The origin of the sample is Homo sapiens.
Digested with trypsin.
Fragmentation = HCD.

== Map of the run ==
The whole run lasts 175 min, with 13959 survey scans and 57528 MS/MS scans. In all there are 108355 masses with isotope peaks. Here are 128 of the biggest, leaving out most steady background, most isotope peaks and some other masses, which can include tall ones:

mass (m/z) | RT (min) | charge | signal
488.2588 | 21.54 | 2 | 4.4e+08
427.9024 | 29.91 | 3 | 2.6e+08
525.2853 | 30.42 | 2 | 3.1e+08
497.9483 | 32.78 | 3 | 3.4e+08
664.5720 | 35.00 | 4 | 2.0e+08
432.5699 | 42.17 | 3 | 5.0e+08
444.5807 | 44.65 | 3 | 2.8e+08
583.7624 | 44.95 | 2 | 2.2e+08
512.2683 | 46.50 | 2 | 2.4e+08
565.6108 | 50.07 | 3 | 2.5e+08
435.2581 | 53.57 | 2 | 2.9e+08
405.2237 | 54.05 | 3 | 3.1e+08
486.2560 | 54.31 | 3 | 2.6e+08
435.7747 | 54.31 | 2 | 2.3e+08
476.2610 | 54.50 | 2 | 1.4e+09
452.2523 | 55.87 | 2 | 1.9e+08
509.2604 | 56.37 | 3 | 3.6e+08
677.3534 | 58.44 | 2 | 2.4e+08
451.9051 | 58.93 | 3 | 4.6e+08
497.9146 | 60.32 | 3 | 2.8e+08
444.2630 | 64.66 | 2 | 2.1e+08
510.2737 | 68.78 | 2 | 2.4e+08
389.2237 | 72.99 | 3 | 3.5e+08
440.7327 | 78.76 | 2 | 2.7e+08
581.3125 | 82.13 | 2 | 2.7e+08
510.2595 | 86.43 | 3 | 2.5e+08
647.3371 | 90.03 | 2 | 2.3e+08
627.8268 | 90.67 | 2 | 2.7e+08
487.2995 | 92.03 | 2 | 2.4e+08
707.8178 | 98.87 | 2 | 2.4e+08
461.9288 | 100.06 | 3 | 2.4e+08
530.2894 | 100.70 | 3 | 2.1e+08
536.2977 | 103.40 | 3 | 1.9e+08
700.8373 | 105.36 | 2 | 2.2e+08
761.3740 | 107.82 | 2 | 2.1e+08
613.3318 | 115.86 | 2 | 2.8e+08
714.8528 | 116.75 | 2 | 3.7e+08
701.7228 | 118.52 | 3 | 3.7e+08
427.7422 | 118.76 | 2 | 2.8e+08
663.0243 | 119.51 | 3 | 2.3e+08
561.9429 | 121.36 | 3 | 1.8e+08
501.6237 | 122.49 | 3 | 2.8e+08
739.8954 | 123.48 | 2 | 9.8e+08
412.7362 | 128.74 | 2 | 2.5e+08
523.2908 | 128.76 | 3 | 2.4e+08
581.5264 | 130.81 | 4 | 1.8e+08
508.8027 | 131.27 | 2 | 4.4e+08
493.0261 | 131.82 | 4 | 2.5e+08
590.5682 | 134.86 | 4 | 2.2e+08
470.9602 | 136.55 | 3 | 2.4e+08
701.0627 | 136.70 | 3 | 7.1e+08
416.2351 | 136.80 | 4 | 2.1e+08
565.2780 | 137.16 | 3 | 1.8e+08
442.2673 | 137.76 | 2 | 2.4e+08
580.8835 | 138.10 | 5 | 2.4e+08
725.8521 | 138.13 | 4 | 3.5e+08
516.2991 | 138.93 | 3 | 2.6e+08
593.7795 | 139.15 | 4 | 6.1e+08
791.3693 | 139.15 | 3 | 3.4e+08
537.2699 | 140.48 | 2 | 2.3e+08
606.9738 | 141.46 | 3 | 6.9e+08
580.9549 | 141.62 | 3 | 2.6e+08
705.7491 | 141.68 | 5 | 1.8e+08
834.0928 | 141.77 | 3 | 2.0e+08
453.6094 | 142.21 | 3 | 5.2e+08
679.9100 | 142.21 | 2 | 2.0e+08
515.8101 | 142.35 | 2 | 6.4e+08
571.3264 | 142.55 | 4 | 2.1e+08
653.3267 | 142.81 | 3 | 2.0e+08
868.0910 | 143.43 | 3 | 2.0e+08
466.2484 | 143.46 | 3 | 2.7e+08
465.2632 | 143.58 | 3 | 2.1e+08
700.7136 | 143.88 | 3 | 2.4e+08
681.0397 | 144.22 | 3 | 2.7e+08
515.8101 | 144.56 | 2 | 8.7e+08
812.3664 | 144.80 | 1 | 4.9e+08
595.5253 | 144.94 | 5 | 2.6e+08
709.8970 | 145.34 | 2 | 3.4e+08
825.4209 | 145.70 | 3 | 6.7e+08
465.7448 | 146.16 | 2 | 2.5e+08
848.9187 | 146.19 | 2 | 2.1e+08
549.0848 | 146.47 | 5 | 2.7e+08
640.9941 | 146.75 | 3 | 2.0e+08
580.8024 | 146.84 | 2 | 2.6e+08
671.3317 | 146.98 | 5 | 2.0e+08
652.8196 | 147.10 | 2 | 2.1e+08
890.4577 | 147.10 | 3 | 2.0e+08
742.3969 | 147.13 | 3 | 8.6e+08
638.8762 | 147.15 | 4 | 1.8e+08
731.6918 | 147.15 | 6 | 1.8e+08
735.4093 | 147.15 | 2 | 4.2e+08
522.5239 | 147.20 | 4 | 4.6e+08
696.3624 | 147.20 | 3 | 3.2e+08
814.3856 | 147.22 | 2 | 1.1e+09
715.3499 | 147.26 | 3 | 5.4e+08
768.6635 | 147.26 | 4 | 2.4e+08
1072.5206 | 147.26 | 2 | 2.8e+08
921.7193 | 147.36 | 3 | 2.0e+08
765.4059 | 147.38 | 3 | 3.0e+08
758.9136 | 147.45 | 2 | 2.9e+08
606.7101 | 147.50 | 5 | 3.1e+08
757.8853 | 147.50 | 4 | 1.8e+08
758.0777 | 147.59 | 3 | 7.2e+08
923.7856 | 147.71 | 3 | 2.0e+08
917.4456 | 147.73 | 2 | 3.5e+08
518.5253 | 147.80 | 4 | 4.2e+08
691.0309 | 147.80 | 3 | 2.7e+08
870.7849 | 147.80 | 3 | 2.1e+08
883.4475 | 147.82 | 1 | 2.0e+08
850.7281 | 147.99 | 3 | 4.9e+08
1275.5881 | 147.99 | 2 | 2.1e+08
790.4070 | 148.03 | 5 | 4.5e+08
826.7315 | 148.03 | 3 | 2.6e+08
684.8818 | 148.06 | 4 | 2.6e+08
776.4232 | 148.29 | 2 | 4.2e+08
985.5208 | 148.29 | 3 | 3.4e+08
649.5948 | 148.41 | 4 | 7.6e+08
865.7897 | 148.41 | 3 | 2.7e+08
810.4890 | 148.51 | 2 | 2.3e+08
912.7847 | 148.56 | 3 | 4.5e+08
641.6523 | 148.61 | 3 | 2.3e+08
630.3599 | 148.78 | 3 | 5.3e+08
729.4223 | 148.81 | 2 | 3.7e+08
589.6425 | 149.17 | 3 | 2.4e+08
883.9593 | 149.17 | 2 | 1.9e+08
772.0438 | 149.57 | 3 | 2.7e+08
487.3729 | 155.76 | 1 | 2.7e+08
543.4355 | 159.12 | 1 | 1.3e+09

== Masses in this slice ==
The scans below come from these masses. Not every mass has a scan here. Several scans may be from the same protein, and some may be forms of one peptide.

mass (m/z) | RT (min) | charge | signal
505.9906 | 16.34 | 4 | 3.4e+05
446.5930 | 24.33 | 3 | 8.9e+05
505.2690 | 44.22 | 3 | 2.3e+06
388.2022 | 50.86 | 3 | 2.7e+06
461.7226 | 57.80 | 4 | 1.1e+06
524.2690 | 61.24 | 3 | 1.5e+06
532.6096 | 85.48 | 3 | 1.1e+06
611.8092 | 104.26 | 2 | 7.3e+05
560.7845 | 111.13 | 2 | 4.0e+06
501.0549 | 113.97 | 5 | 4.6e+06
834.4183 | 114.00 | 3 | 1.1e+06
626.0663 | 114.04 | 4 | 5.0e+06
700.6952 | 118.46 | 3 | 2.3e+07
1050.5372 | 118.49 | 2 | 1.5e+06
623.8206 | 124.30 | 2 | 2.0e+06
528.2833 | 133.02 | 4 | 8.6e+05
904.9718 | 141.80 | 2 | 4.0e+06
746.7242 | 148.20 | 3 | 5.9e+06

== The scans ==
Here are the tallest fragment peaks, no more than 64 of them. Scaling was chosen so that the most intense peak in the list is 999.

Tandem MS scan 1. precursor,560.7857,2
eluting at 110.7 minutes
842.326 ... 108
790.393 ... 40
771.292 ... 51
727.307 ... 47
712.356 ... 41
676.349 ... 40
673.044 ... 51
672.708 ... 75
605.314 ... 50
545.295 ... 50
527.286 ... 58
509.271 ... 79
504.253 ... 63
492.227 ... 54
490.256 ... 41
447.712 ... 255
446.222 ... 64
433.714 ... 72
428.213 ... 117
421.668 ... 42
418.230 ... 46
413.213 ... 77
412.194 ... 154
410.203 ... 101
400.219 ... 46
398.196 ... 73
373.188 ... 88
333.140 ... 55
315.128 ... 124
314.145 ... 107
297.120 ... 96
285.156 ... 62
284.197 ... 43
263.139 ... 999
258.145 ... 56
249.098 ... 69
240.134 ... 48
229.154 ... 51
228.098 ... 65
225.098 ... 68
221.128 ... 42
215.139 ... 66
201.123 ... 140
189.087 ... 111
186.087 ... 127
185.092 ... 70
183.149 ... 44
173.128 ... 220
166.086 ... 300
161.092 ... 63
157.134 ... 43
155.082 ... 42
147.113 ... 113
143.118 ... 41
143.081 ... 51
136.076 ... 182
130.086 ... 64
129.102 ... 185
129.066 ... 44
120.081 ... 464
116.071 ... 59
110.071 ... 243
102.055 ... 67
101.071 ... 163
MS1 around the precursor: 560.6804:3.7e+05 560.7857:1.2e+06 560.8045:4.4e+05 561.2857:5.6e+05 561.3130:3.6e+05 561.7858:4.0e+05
Peak annotations:
y(1) 166.086
y(2) 263.139
b(2) 189.087
b(4) 333.140
b(5) 446.222
b(6) 545.295
y(3)-H2O 373.188
b(3)-H2O 228.098
b(4)-H2O 315.128
b(5)-H2O 428.213
b(6)-H2O 527.286
b(8)-H2O 712.356
a(2) 161.092
a(5) 418.230
internal GSI-H2O 240.134
internal GSI 258.145
internal VGQ 285.156
internal GQQ 314.145
internal VGQQ 413.213
imm. Q 101.071
imm. F 120.081
Match: STGSIVGQQPF
Confidence: 0.99
Could also be: none in contention

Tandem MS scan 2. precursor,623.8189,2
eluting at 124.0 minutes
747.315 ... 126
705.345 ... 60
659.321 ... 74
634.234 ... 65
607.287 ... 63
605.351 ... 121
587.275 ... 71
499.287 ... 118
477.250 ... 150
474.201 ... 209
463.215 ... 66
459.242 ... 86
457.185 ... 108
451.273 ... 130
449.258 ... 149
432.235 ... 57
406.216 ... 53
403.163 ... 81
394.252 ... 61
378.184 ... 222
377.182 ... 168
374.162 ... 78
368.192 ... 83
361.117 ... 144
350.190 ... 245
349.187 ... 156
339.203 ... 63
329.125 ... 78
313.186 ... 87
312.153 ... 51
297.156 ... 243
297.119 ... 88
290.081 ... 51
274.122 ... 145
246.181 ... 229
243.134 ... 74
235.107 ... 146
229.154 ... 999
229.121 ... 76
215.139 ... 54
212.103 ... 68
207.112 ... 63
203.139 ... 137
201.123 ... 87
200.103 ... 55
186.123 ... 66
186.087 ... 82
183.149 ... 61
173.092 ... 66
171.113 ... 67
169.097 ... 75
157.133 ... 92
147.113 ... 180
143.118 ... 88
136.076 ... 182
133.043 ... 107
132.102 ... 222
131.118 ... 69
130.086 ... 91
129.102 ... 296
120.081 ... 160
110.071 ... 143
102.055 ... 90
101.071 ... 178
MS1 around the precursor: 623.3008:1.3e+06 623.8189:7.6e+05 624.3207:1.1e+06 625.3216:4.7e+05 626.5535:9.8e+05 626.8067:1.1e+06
Peak annotations:
y(1) 132.102
y(2) 229.154
b(2) 235.107
b(4) 463.215
b(6) 705.345
y(3)-H2O 339.203
a(2) 207.112
imm. Q 101.071
imm. E 102.055
imm. Y 136.076
Match: YAVELEGQQPI
Confidence: 0.99
Could also be: none in contention

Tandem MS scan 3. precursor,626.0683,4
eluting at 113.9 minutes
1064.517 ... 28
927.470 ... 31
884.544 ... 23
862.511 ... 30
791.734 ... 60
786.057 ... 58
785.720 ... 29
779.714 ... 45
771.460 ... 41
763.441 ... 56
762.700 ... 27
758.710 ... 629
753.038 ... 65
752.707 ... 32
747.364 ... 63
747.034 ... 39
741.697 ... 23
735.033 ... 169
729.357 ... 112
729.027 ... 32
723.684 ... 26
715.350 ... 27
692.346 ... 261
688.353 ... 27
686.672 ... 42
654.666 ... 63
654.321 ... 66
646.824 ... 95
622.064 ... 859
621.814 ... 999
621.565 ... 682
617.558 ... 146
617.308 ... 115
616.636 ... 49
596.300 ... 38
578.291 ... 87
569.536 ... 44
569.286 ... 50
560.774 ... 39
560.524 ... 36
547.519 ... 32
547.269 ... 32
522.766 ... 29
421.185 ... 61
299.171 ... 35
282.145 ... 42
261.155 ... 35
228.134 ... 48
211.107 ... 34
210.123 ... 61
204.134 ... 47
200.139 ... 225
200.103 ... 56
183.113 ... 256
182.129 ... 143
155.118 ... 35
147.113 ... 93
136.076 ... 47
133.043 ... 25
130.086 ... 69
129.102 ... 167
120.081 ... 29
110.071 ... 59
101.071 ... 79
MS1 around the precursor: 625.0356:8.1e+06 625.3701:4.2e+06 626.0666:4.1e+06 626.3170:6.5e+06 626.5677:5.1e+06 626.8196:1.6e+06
Peak annotations:
y(1) 147.113
y(2) 204.134
y(3) 261.155
y(4) 421.185
y(10)++ 522.766
y(11)++ 596.300
y(12)++ 646.824
y(13)++ 715.350
y(15)+++ 578.291
y(16)+++ 616.636
y(18)+++ 692.346
y(19)+++ 735.033
y(20)+++ 758.710
y(20)++++ 569.286
y(21)+++ 791.734
b(2) 228.134
b(3) 299.171
b(21)+++ 785.720
y(1)-H2O 129.102
y(1)-NH3 130.086
b(2)-H2O 210.123
b(2)-NH3 211.107
b(3)-NH3 282.145
a(1) 101.071
a(2) 200.139
precursor-H2O++++ 621.565
precursor-NH3++++ 621.814
internal AQ 200.103
imm. H 110.071
imm. F 120.081
imm. C(cam) 133.043
y(20)++++ isotope 569.536
precursor-NH3++++ isotope 622.064
b(21)+++ isotope 786.057
Match: QVAQNLDRFHTFPRLAGEC[Carbamidomethyl]GGK
Confidence: 0.99
Could also be: none in contention

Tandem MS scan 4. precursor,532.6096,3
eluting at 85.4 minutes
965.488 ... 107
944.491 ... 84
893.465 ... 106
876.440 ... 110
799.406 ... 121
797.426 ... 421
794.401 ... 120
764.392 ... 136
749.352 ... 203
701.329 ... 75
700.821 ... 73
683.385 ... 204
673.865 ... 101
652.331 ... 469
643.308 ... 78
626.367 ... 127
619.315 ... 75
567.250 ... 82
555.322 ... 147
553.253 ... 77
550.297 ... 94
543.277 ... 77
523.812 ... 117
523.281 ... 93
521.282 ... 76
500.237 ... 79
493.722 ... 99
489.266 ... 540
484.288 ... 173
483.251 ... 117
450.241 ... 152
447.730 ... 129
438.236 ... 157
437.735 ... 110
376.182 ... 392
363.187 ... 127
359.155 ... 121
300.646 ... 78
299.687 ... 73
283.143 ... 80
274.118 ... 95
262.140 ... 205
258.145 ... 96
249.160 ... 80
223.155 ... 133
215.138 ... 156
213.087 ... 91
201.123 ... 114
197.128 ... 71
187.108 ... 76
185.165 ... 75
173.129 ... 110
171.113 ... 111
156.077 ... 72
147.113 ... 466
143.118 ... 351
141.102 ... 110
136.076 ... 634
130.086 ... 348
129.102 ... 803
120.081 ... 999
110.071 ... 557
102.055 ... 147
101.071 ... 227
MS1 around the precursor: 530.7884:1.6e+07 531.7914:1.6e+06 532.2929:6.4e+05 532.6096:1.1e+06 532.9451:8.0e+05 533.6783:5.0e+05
Peak annotations:
y(1) 147.113
y(2) 262.140
y(3) 376.182
y(4) 489.266
y(5) 652.331
y(6) 799.406
b(4) 484.288
b(5) 555.322
b(6) 626.367
b(7) 683.385
b(8) 797.426
b(9) 944.491
y(1)-H2O 129.102
y(1)-NH3 130.086
y(3)-NH3 359.155
a(2) 185.165
imm. F 120.081
imm. Y 136.076
Match: VLRN[Deamidated]AAGNFYINDK
Confidence: 0.95
Could also be: none in contention

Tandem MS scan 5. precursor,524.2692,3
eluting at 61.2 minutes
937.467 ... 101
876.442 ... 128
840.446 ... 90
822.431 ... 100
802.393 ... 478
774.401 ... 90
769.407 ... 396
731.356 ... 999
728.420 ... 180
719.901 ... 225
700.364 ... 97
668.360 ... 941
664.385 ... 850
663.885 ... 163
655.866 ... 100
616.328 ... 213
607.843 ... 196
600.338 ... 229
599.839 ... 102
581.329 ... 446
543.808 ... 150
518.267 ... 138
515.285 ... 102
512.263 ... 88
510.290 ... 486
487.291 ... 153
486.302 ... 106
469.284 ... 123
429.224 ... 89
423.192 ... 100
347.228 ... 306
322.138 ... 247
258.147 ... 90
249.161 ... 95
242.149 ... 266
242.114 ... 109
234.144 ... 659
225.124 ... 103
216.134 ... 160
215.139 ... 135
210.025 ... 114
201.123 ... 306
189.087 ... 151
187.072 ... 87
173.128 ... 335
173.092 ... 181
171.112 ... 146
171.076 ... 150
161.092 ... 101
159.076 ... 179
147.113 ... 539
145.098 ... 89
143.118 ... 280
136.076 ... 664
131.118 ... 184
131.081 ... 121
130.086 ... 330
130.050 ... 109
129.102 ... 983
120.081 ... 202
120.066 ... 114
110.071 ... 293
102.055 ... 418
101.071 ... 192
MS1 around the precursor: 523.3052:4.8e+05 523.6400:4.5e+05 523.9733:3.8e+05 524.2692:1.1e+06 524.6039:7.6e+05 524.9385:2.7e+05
Peak annotations:
y(1) 147.113
y(2) 234.144
y(3) 347.228
y(4) 510.290
y(5) 581.329
y(6) 668.360
y(7) 769.407
y(8) 840.446
b(5) 487.291
b(6) 616.328
b(7) 731.356
b(8) 802.393
y(1)-H2O 129.102
y(1)-NH3 130.086
y(2)-H2O 216.134
y(8)-H2O 822.431
y(9)-H2O 937.467
a(8) 774.401
precursor-H2O+++ 518.267
internal SA-CO 131.081
internal GL-CO 143.118
internal AT-CO 145.098
internal SA 159.076
internal ST-CO 161.092
internal ST-H2O 171.076
internal GL 171.112
internal AT 173.092
internal LS-CO 173.128
internal DA 187.072
internal ST 189.087
internal LS 201.123
internal SAY 322.138
imm. E 102.055
imm. Y 136.076
Match: KGLSTEDATSAYISK
Confidence: 0.99
Could also be: none in contention

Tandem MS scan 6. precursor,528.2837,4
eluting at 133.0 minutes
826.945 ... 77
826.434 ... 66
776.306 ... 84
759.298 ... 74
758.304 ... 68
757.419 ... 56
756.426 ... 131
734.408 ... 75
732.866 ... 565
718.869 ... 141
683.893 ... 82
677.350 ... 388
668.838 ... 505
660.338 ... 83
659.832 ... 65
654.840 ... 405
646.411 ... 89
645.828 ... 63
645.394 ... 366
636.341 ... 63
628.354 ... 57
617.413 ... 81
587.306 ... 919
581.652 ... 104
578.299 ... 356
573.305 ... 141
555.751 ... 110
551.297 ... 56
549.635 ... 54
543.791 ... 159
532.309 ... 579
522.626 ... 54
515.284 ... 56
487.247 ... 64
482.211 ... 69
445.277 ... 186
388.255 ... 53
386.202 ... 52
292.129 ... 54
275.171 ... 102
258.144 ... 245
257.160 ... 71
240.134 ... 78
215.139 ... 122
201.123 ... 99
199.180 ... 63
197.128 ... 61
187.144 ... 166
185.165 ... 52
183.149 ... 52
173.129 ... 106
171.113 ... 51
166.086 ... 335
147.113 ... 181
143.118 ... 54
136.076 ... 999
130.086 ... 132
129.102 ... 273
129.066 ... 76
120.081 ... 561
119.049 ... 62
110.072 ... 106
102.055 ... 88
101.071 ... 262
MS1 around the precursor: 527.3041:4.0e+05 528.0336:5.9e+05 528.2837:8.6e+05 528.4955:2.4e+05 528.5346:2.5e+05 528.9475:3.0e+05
Peak annotations:
y(1) 147.113
y(2) 275.171
y(3) 388.255
y(4) 445.277
y(5) 532.309
y(6) 645.394
b(6) 757.419
b(8)++ 487.247
b(9)++ 543.791
b(10)++ 587.306
b(11)++ 668.838
b(12)++ 732.866
y(1)-H2O 129.102
y(1)-NH3 130.086
y(2)-H2O 257.160
y(2)-NH3 258.144
y(5)-NH3 515.284
y(7)-NH3 756.426
b(10)-H2O++ 578.299
b(11)-H2O++ 659.832
a(1) 102.055
internal GL-CO 143.118
internal GL 171.113
internal SL-CO 173.129
internal SL 201.123
internal YQ 292.129
internal QLSG 386.202
imm. Q 101.071
imm. Y 136.076
b(11)-H2O++ isotope 660.338
Match: EARMRLESLSYQLSGLQK picked at isotope +1
Confidence: 0.99
Could also be: none in contention

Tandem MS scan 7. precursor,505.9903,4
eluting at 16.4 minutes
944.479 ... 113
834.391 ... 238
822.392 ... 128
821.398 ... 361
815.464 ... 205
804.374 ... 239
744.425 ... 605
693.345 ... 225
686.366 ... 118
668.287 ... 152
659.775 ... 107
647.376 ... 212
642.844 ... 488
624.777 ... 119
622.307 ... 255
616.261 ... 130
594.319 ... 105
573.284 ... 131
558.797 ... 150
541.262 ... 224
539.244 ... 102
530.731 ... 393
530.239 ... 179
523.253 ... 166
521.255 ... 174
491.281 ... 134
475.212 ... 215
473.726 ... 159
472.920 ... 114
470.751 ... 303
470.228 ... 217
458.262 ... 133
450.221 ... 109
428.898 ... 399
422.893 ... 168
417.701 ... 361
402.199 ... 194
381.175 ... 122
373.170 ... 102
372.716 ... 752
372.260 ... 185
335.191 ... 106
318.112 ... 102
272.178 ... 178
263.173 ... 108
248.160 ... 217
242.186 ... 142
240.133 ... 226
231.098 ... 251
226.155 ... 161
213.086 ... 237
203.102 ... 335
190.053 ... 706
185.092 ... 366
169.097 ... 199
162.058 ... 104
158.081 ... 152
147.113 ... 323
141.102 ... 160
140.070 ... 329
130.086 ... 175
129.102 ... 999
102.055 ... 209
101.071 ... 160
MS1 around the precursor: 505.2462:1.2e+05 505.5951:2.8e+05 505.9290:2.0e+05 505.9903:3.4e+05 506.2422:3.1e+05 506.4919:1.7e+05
Peak annotations:
y(1) 147.113
y(2) 248.160
y(4) 491.281
y(8) 834.391
y(8)++ 417.701
y(9)++ 475.212
y(10)++ 539.244
y(12)++ 624.777
y(13)++ 668.287
b(2) 242.186
b(4) 458.262
b(6) 686.366
b(9) 944.479
y(1)-H2O 129.102
y(1)-NH3 130.086
y(10)-H2O++ 530.239
y(10)-NH3++ 530.731
y(12)-NH3++ 616.261
y(13)-NH3++ 659.775
internal LDSG 373.170
imm. Q 101.071
imm. E 102.055
Match: LKESLDSGNQN[Deamidated]GGNDDKTK
Confidence: 0.98
Could also be: none in contention

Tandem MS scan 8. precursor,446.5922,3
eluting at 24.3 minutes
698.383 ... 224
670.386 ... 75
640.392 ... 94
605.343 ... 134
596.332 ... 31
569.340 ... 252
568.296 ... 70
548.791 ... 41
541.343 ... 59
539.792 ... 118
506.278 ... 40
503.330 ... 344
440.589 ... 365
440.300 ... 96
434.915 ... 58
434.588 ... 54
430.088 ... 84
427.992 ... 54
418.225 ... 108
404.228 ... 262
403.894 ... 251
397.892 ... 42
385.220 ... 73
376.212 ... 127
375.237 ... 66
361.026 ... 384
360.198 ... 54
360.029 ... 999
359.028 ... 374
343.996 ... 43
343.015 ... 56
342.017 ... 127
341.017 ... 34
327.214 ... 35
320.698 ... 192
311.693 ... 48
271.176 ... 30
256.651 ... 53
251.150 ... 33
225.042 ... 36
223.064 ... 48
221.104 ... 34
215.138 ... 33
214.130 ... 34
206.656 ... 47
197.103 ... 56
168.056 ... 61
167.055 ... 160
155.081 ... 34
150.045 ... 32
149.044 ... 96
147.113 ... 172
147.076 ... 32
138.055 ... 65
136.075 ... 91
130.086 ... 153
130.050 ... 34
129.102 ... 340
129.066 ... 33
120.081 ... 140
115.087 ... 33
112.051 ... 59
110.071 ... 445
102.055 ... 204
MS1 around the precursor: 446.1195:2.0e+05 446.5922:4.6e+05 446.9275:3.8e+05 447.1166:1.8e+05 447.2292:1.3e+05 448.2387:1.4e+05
Peak annotations:
y(1) 147.113
y(4) 503.330
y(5) 640.392
y(5)++ 320.698
y(6)++ 385.220
y(8)++ 506.278
b(2) 214.130
b(3) 327.214
b(4) 440.300
b(5) 569.340
b(6) 698.383
b(7)++ 418.225
b(9)++ 539.792
b(10)++ 596.332
y(1)-H2O 129.102
y(1)-NH3 130.086
y(5)-H2O++ 311.693
y(6)-H2O++ 376.212
b(2)-NH3 197.103
a(5) 541.343
a(6) 670.386
precursor-H2O+++ 440.589
imm. E 102.055
imm. H 110.071
Match: GRLLEEHSRIK
Confidence: 0.99
Could also be: none in contention

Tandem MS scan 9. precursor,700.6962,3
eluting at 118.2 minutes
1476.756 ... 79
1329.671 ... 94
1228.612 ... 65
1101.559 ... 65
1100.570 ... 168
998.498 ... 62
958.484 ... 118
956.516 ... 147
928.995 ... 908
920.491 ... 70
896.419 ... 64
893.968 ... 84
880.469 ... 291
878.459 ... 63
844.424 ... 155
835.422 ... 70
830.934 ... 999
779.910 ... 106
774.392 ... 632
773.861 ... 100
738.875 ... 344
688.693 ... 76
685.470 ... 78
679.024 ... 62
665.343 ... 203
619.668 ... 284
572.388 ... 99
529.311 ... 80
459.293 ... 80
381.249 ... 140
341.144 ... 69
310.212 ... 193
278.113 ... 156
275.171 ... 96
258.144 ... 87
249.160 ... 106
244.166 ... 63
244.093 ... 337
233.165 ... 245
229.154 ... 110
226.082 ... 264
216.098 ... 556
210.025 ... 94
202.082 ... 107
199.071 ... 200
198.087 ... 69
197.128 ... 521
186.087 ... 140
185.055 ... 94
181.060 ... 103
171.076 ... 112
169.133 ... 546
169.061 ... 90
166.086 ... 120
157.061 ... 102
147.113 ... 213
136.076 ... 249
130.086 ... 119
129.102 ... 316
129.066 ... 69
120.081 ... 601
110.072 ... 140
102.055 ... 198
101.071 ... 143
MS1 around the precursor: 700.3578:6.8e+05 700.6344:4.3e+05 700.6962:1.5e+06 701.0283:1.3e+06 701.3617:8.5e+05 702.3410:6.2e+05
Peak annotations:
y(1) 147.113
y(2) 275.171
y(4) 459.293
y(8) 956.516
y(10) 1100.570
y(12) 1329.671
y(12)++ 665.343
y(13) 1476.756
y(13)++ 738.875
y(14)++ 774.392
y(15)++ 830.934
y(16)++ 880.469
y(17)++ 928.995
y(17)+++ 619.668
b(2) 244.093
b(3) 341.144
y(1)-H2O 129.102
y(1)-NH3 130.086
y(2)-NH3 258.144
y(17)-NH3++ 920.491
b(2)-H2O 226.082
a(2) 216.098
internal PV-CO 169.133
internal QG 186.087
internal PV 197.128
internal PVL 310.212
internal PVLA 381.249
imm. Q 101.071
imm. E 102.055
imm. F 120.081
Match: NEPVLAFTQGSPERDALQK
Confidence: 0.99
Could also be: none in contention

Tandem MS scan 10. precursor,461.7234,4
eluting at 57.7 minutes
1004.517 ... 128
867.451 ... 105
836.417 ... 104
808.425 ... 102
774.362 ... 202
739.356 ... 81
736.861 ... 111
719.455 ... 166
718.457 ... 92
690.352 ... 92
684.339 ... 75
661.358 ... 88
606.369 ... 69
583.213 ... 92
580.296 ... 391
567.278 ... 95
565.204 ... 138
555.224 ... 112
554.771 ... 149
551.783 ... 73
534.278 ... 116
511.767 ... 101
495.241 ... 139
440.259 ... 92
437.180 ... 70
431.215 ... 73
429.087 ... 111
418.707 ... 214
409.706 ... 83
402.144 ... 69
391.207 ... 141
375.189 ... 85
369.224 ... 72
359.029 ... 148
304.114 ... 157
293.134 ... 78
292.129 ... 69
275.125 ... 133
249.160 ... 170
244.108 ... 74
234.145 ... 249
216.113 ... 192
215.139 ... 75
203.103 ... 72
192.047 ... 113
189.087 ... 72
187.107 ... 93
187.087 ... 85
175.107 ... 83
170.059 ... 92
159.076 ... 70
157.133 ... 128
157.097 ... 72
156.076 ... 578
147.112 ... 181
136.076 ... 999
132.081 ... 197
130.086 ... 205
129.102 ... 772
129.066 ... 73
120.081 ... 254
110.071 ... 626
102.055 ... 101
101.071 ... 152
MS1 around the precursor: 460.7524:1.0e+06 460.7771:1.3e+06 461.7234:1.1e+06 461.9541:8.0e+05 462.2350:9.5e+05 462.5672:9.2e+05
Peak annotations:
y(1) 147.112
y(6) 739.356
y(7) 836.417
y(7)++ 418.707
y(9)++ 511.767
b(2) 189.087
b(3) 304.114
y(1)-H2O 129.102
y(1)-NH3 130.086
y(9)-H2O 1004.517
y(10)-NH3++ 567.278
imm. Q 101.071
imm. H 110.071
imm. F 120.081
imm. Y 136.076
Match: TSDVQYQVSPFNHGHK
Confidence: 0.85
Could also be: none in contention

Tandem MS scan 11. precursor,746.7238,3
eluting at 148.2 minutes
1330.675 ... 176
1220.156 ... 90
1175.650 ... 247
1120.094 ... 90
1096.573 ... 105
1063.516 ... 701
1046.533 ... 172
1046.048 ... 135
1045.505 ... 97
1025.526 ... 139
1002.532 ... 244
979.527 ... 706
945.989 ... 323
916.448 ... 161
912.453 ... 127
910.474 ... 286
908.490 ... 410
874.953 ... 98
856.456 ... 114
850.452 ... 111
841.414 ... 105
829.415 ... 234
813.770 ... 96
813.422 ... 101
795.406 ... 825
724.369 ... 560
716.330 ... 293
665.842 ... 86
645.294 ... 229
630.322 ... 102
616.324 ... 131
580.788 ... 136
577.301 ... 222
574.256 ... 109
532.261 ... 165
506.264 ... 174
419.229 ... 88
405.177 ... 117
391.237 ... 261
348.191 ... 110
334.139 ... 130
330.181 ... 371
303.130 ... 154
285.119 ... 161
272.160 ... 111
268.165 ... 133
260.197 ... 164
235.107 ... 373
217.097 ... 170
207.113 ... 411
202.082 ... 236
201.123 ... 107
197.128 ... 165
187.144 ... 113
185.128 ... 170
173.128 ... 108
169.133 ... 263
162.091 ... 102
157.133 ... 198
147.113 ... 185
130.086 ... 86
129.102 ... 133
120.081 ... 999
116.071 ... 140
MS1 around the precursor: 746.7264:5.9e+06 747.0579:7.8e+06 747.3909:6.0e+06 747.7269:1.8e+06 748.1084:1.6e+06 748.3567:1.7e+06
Peak annotations:
y(1) 147.113
y(2) 260.197
y(3) 391.237
y(4) 506.264
y(5) 577.301
y(6) 724.369
y(7) 795.406
y(8) 908.490
y(9) 979.527
y(11) 1175.650
y(16)++ 874.953
y(17)++ 910.474
y(18)++ 945.989
y(19)++ 1002.532
y(20)++ 1046.048
b(2) 235.107
b(3) 348.191
b(4) 419.229
b(10) 1063.516
b(10)++ 532.261
b(11)++ 580.788
b(12)++ 630.322
b(13) 1330.675
b(13)++ 665.842
b(20)++ 1046.533
y(1)-H2O 129.102
y(1)-NH3 130.086
b(2)-H2O 217.097
b(3)-H2O 330.181
b(10)-H2O 1045.505
a(2) 207.113
internal LA-CO 157.133
internal PV-CO 169.133
internal SL-CO 173.128
internal LA 185.128
internal PV 197.128
internal SL 201.123
internal SN 202.082
internal PVA 268.165
internal SLA 272.160
internal FAD 334.139
internal AFAD 405.177
imm. F 120.081
Match: FSLAATRSNDPVAIAFADMLK
Confidence: 0.99
Could also be: none in contention

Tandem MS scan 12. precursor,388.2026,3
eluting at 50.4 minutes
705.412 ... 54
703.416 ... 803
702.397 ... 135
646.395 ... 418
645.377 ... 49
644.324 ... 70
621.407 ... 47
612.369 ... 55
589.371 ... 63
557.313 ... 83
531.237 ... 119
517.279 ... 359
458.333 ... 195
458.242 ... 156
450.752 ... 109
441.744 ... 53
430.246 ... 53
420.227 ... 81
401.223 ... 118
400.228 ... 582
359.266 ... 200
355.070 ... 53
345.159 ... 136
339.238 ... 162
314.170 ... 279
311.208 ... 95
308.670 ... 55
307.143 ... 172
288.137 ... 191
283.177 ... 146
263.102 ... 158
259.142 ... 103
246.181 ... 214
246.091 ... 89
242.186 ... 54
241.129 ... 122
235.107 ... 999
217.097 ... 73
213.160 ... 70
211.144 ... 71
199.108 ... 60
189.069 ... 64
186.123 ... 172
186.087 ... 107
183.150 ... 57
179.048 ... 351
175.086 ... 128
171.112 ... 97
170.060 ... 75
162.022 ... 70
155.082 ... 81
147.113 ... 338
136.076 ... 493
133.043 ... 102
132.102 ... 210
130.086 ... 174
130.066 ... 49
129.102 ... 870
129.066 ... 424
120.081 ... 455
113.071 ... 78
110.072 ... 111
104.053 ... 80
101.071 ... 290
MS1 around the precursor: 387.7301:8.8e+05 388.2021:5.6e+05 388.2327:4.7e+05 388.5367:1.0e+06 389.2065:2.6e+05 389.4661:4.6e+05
Peak annotations:
y(1) 147.113
y(2) 307.143
b(6) 702.397
b(7)++ 400.228
y(1)-H2O 129.102
y(1)-NH3 130.086
b(8)-NH3++ 420.227
imm. M 104.053
imm. C(cam) 133.043
Match: KMLDITPGC[Carbamidomethyl]K
Confidence: 0.45
Could also be: none in contention

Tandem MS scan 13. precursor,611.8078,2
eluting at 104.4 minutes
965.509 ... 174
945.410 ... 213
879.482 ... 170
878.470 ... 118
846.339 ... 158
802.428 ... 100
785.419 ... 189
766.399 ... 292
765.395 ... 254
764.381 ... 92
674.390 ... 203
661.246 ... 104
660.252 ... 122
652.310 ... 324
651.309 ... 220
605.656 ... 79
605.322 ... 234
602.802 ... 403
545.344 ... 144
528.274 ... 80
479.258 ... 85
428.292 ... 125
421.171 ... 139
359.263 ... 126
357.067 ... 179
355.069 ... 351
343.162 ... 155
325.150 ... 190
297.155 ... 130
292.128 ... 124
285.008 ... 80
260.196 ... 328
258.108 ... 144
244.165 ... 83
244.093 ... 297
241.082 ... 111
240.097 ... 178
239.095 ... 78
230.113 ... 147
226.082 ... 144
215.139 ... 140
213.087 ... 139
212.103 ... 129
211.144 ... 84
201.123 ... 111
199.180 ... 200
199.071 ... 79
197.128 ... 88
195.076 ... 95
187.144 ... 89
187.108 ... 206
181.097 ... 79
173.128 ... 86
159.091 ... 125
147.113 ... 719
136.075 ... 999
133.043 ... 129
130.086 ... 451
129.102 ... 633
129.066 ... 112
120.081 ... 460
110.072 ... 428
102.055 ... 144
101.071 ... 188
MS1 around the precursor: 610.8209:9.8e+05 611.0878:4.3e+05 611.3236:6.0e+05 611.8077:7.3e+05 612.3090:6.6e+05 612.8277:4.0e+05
Peak annotations:
y(1) 147.113
y(2) 260.196
y(3) 359.263
y(4) 545.344
y(5) 674.390
y(7) 965.509
b(2) 258.108
b(3) 421.171
y(1)-H2O 129.102
y(1)-NH3 130.086
y(6)-NH3 785.419
b(2)-H2O 240.097
b(2)-NH3 241.082
b(5)-NH3 661.246
b(6)-H2O 846.339
b(7)-H2O 945.410
a(1) 101.071
a(2) 230.113
precursor-H2O++ 602.802
internal YQ 292.128
imm. E 102.055
imm. Y 136.075
imm. W 159.091
Match: QEYQEWVIK
Confidence: 0.99
Could also be: none in contention

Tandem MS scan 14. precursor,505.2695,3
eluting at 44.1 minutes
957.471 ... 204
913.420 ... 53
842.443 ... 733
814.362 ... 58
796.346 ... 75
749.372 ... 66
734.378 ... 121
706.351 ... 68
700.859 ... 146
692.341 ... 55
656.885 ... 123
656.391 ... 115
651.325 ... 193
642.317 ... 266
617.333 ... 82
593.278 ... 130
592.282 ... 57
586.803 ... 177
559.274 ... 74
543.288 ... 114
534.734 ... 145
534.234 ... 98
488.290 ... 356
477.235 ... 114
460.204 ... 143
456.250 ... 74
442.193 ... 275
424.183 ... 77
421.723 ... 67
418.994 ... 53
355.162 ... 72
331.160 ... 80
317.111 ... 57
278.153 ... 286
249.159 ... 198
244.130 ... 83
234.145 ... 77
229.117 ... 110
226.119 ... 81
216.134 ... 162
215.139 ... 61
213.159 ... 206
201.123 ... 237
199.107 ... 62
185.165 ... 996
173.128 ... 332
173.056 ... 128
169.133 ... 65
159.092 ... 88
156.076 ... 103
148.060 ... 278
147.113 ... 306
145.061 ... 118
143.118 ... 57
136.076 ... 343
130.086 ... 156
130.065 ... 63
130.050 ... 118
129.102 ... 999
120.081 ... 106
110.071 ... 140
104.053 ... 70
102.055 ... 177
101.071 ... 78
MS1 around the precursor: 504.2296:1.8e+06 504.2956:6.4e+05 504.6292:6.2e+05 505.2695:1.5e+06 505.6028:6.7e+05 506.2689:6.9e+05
Peak annotations:
y(1) 147.113
y(2) 278.153
y(4) 488.290
y(5) 617.333
y(7) 842.443
y(7)++ 421.723
y(8) 957.471
y(9)++ 543.288
y(10)++ 586.803
y(11)++ 651.325
y(12)++ 700.859
b(2) 213.159
y(1)-H2O 129.102
y(1)-NH3 130.086
y(11)-H2O++ 642.317
y(12)-NH3++ 692.341
a(2) 185.165
internal VE-CO 201.123
internal SK 216.134
internal PQ 226.119
internal VE 229.117
internal KD 244.130
internal SKD 331.160
internal PQE 355.162
internal ESKD 460.204
imm. Q 101.071
imm. E 102.055
imm. M 104.053
Match: IVESKDPQEPIMK
Confidence: 0.99
Could also be: none in contention

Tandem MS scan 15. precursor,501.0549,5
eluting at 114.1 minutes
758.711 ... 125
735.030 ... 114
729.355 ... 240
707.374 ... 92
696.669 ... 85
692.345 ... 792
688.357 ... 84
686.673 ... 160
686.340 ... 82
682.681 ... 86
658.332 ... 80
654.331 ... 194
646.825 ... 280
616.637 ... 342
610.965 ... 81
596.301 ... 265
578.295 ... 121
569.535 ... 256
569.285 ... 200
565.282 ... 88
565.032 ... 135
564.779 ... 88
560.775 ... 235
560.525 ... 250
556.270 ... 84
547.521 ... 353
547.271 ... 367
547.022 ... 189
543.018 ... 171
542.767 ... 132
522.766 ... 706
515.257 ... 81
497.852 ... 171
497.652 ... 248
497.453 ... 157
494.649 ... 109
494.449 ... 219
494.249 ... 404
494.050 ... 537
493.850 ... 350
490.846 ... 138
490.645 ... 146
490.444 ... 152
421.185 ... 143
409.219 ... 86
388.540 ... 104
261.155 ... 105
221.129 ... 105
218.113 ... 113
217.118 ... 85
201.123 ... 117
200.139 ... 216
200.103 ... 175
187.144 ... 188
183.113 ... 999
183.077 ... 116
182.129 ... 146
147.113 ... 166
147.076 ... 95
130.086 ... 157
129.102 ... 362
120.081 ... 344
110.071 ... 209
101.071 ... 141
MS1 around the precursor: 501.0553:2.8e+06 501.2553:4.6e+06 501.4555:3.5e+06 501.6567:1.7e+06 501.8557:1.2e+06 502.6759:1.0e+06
Same neutral mass as scan 3, in a different charge state and at about the same time. The peaks in common include that scan's y(10)++, y(11)++, y(12)++, y(15)+++, y(16)+++, y(18)+++, y(19)+++ and y(20)+++.
Peak annotations:
y(1) 147.113
y(3) 261.155
y(4) 421.185
y(10)++ 522.766
y(11)++ 596.301
y(12)++ 646.825
y(15)+++ 578.295
y(16)+++ 616.637
y(17)+++ 654.331
y(18)+++ 692.345
y(19)+++ 735.030
y(20)+++ 758.711
y(1)-H2O 129.102
y(1)-NH3 130.086
b(4)-H2O 409.219
a(1) 101.071
a(2) 200.139
precursor-H2O^5 497.453
precursor-NH3^5 497.652
imm. H 110.071
imm. F 120.081
precursor-NH3^5 isotope 497.852
Match: QVAQNLDRFHTFPRLAGEC[Carbamidomethyl]GGK
Confidence: 0.99
Could also be: none in contention

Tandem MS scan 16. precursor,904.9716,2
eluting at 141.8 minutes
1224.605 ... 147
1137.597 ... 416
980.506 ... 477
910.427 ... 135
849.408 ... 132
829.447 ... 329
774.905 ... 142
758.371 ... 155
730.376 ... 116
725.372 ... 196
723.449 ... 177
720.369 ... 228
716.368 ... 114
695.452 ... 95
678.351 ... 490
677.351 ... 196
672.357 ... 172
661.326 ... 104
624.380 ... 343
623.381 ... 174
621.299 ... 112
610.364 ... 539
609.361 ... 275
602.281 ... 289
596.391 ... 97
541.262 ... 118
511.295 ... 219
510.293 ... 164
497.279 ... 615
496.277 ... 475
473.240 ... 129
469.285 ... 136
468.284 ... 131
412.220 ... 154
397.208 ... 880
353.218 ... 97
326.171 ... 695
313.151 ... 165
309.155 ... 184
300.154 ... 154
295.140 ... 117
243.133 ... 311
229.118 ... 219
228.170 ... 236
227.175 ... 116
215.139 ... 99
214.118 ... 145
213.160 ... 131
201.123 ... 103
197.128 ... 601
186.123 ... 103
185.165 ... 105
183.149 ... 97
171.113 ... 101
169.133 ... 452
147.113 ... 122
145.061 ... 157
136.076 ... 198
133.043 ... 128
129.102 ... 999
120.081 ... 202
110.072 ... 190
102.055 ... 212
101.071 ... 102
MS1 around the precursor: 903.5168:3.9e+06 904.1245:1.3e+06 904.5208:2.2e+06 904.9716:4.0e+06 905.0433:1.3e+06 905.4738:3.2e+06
Peak annotations:
y(6) 672.357
y(9) 980.506
b(2) 228.170
b(7) 829.447
b(10) 1137.597
b(13)++ 725.372
b(14)++ 774.905
y(2)-H2O 243.133
b(13)-H2O++ 716.368
imm. E 102.055
imm. F 120.081
Match: VKPVFEEPPNPTNVEI
Confidence: 0.75
Could also be: none in contention

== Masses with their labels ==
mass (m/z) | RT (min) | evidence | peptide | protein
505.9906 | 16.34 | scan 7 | LKESLDSGNQN[Deamidated]GGNDDKTK | FERRY3
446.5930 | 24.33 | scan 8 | GRLLEEHSRIK | ALDH4A1
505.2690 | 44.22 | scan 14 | IVESKDPQEPIMK | ALDH4A1
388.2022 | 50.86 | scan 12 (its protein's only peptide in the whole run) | KMLDITPGC[Carbamidomethyl]K (only a guess) | CFAP54, if the peptide is right (rests on one peptide)
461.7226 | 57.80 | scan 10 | TSDVQYQVSPFNHGHK | ALDH4A1
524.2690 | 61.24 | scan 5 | KGLSTEDATSAYISK | ACBD7
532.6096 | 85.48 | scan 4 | VLRN[Deamidated]AAGNFYINDK | ALDH4A1
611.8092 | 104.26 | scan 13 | QEYQEWVIK | FERRY3
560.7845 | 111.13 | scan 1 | STGSIVGQQPF | ALDH4A1
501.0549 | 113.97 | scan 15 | QVAQNLDRFHTFPRLAGEC[Carbamidomethyl]GGK | ALDH4A1
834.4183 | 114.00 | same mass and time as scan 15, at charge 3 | QVAQNLDRFHTFPRLAGEC[Carbamidomethyl]GGK | ALDH4A1
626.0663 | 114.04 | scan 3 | QVAQNLDRFHTFPRLAGEC[Carbamidomethyl]GGK | ALDH4A1
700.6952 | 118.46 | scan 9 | NEPVLAFTQGSPERDALQK | ALDH4A1
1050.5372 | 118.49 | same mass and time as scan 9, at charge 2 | NEPVLAFTQGSPERDALQK | ALDH4A1
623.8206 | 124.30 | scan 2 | YAVELEGQQPI | ALDH4A1
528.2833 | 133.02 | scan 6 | EARMRLESLSYQLSGLQK picked at isotope +1 | LMNB2
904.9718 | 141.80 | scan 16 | VKPVFEEPPNPTNVEI (uncertain) | TMOD2, if the peptide is right
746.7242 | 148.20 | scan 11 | FSLAATRSNDPVAIAFADMLK | TMOD2

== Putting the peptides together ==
- Scans 1, 2, 3, 4, 8, 9, 10, 14 and 15: 8 peptides of Delta-1-pyrroline-5-carboxylate dehydrogenase, mitochondrial (ALDH4A1, P30038). These scans cover residues 34-52, 75-90, 176-186, 297-318, 366-376, 433-445 and 496-520 of its 563 residues.
- Scans 7 and 13: 2 peptides of Ferry endosomal RAB5 effector complex subunit 3 (FERRY3, Q9NQ89). These scans cover residues 221-229 and 383-401 of its 552 residues.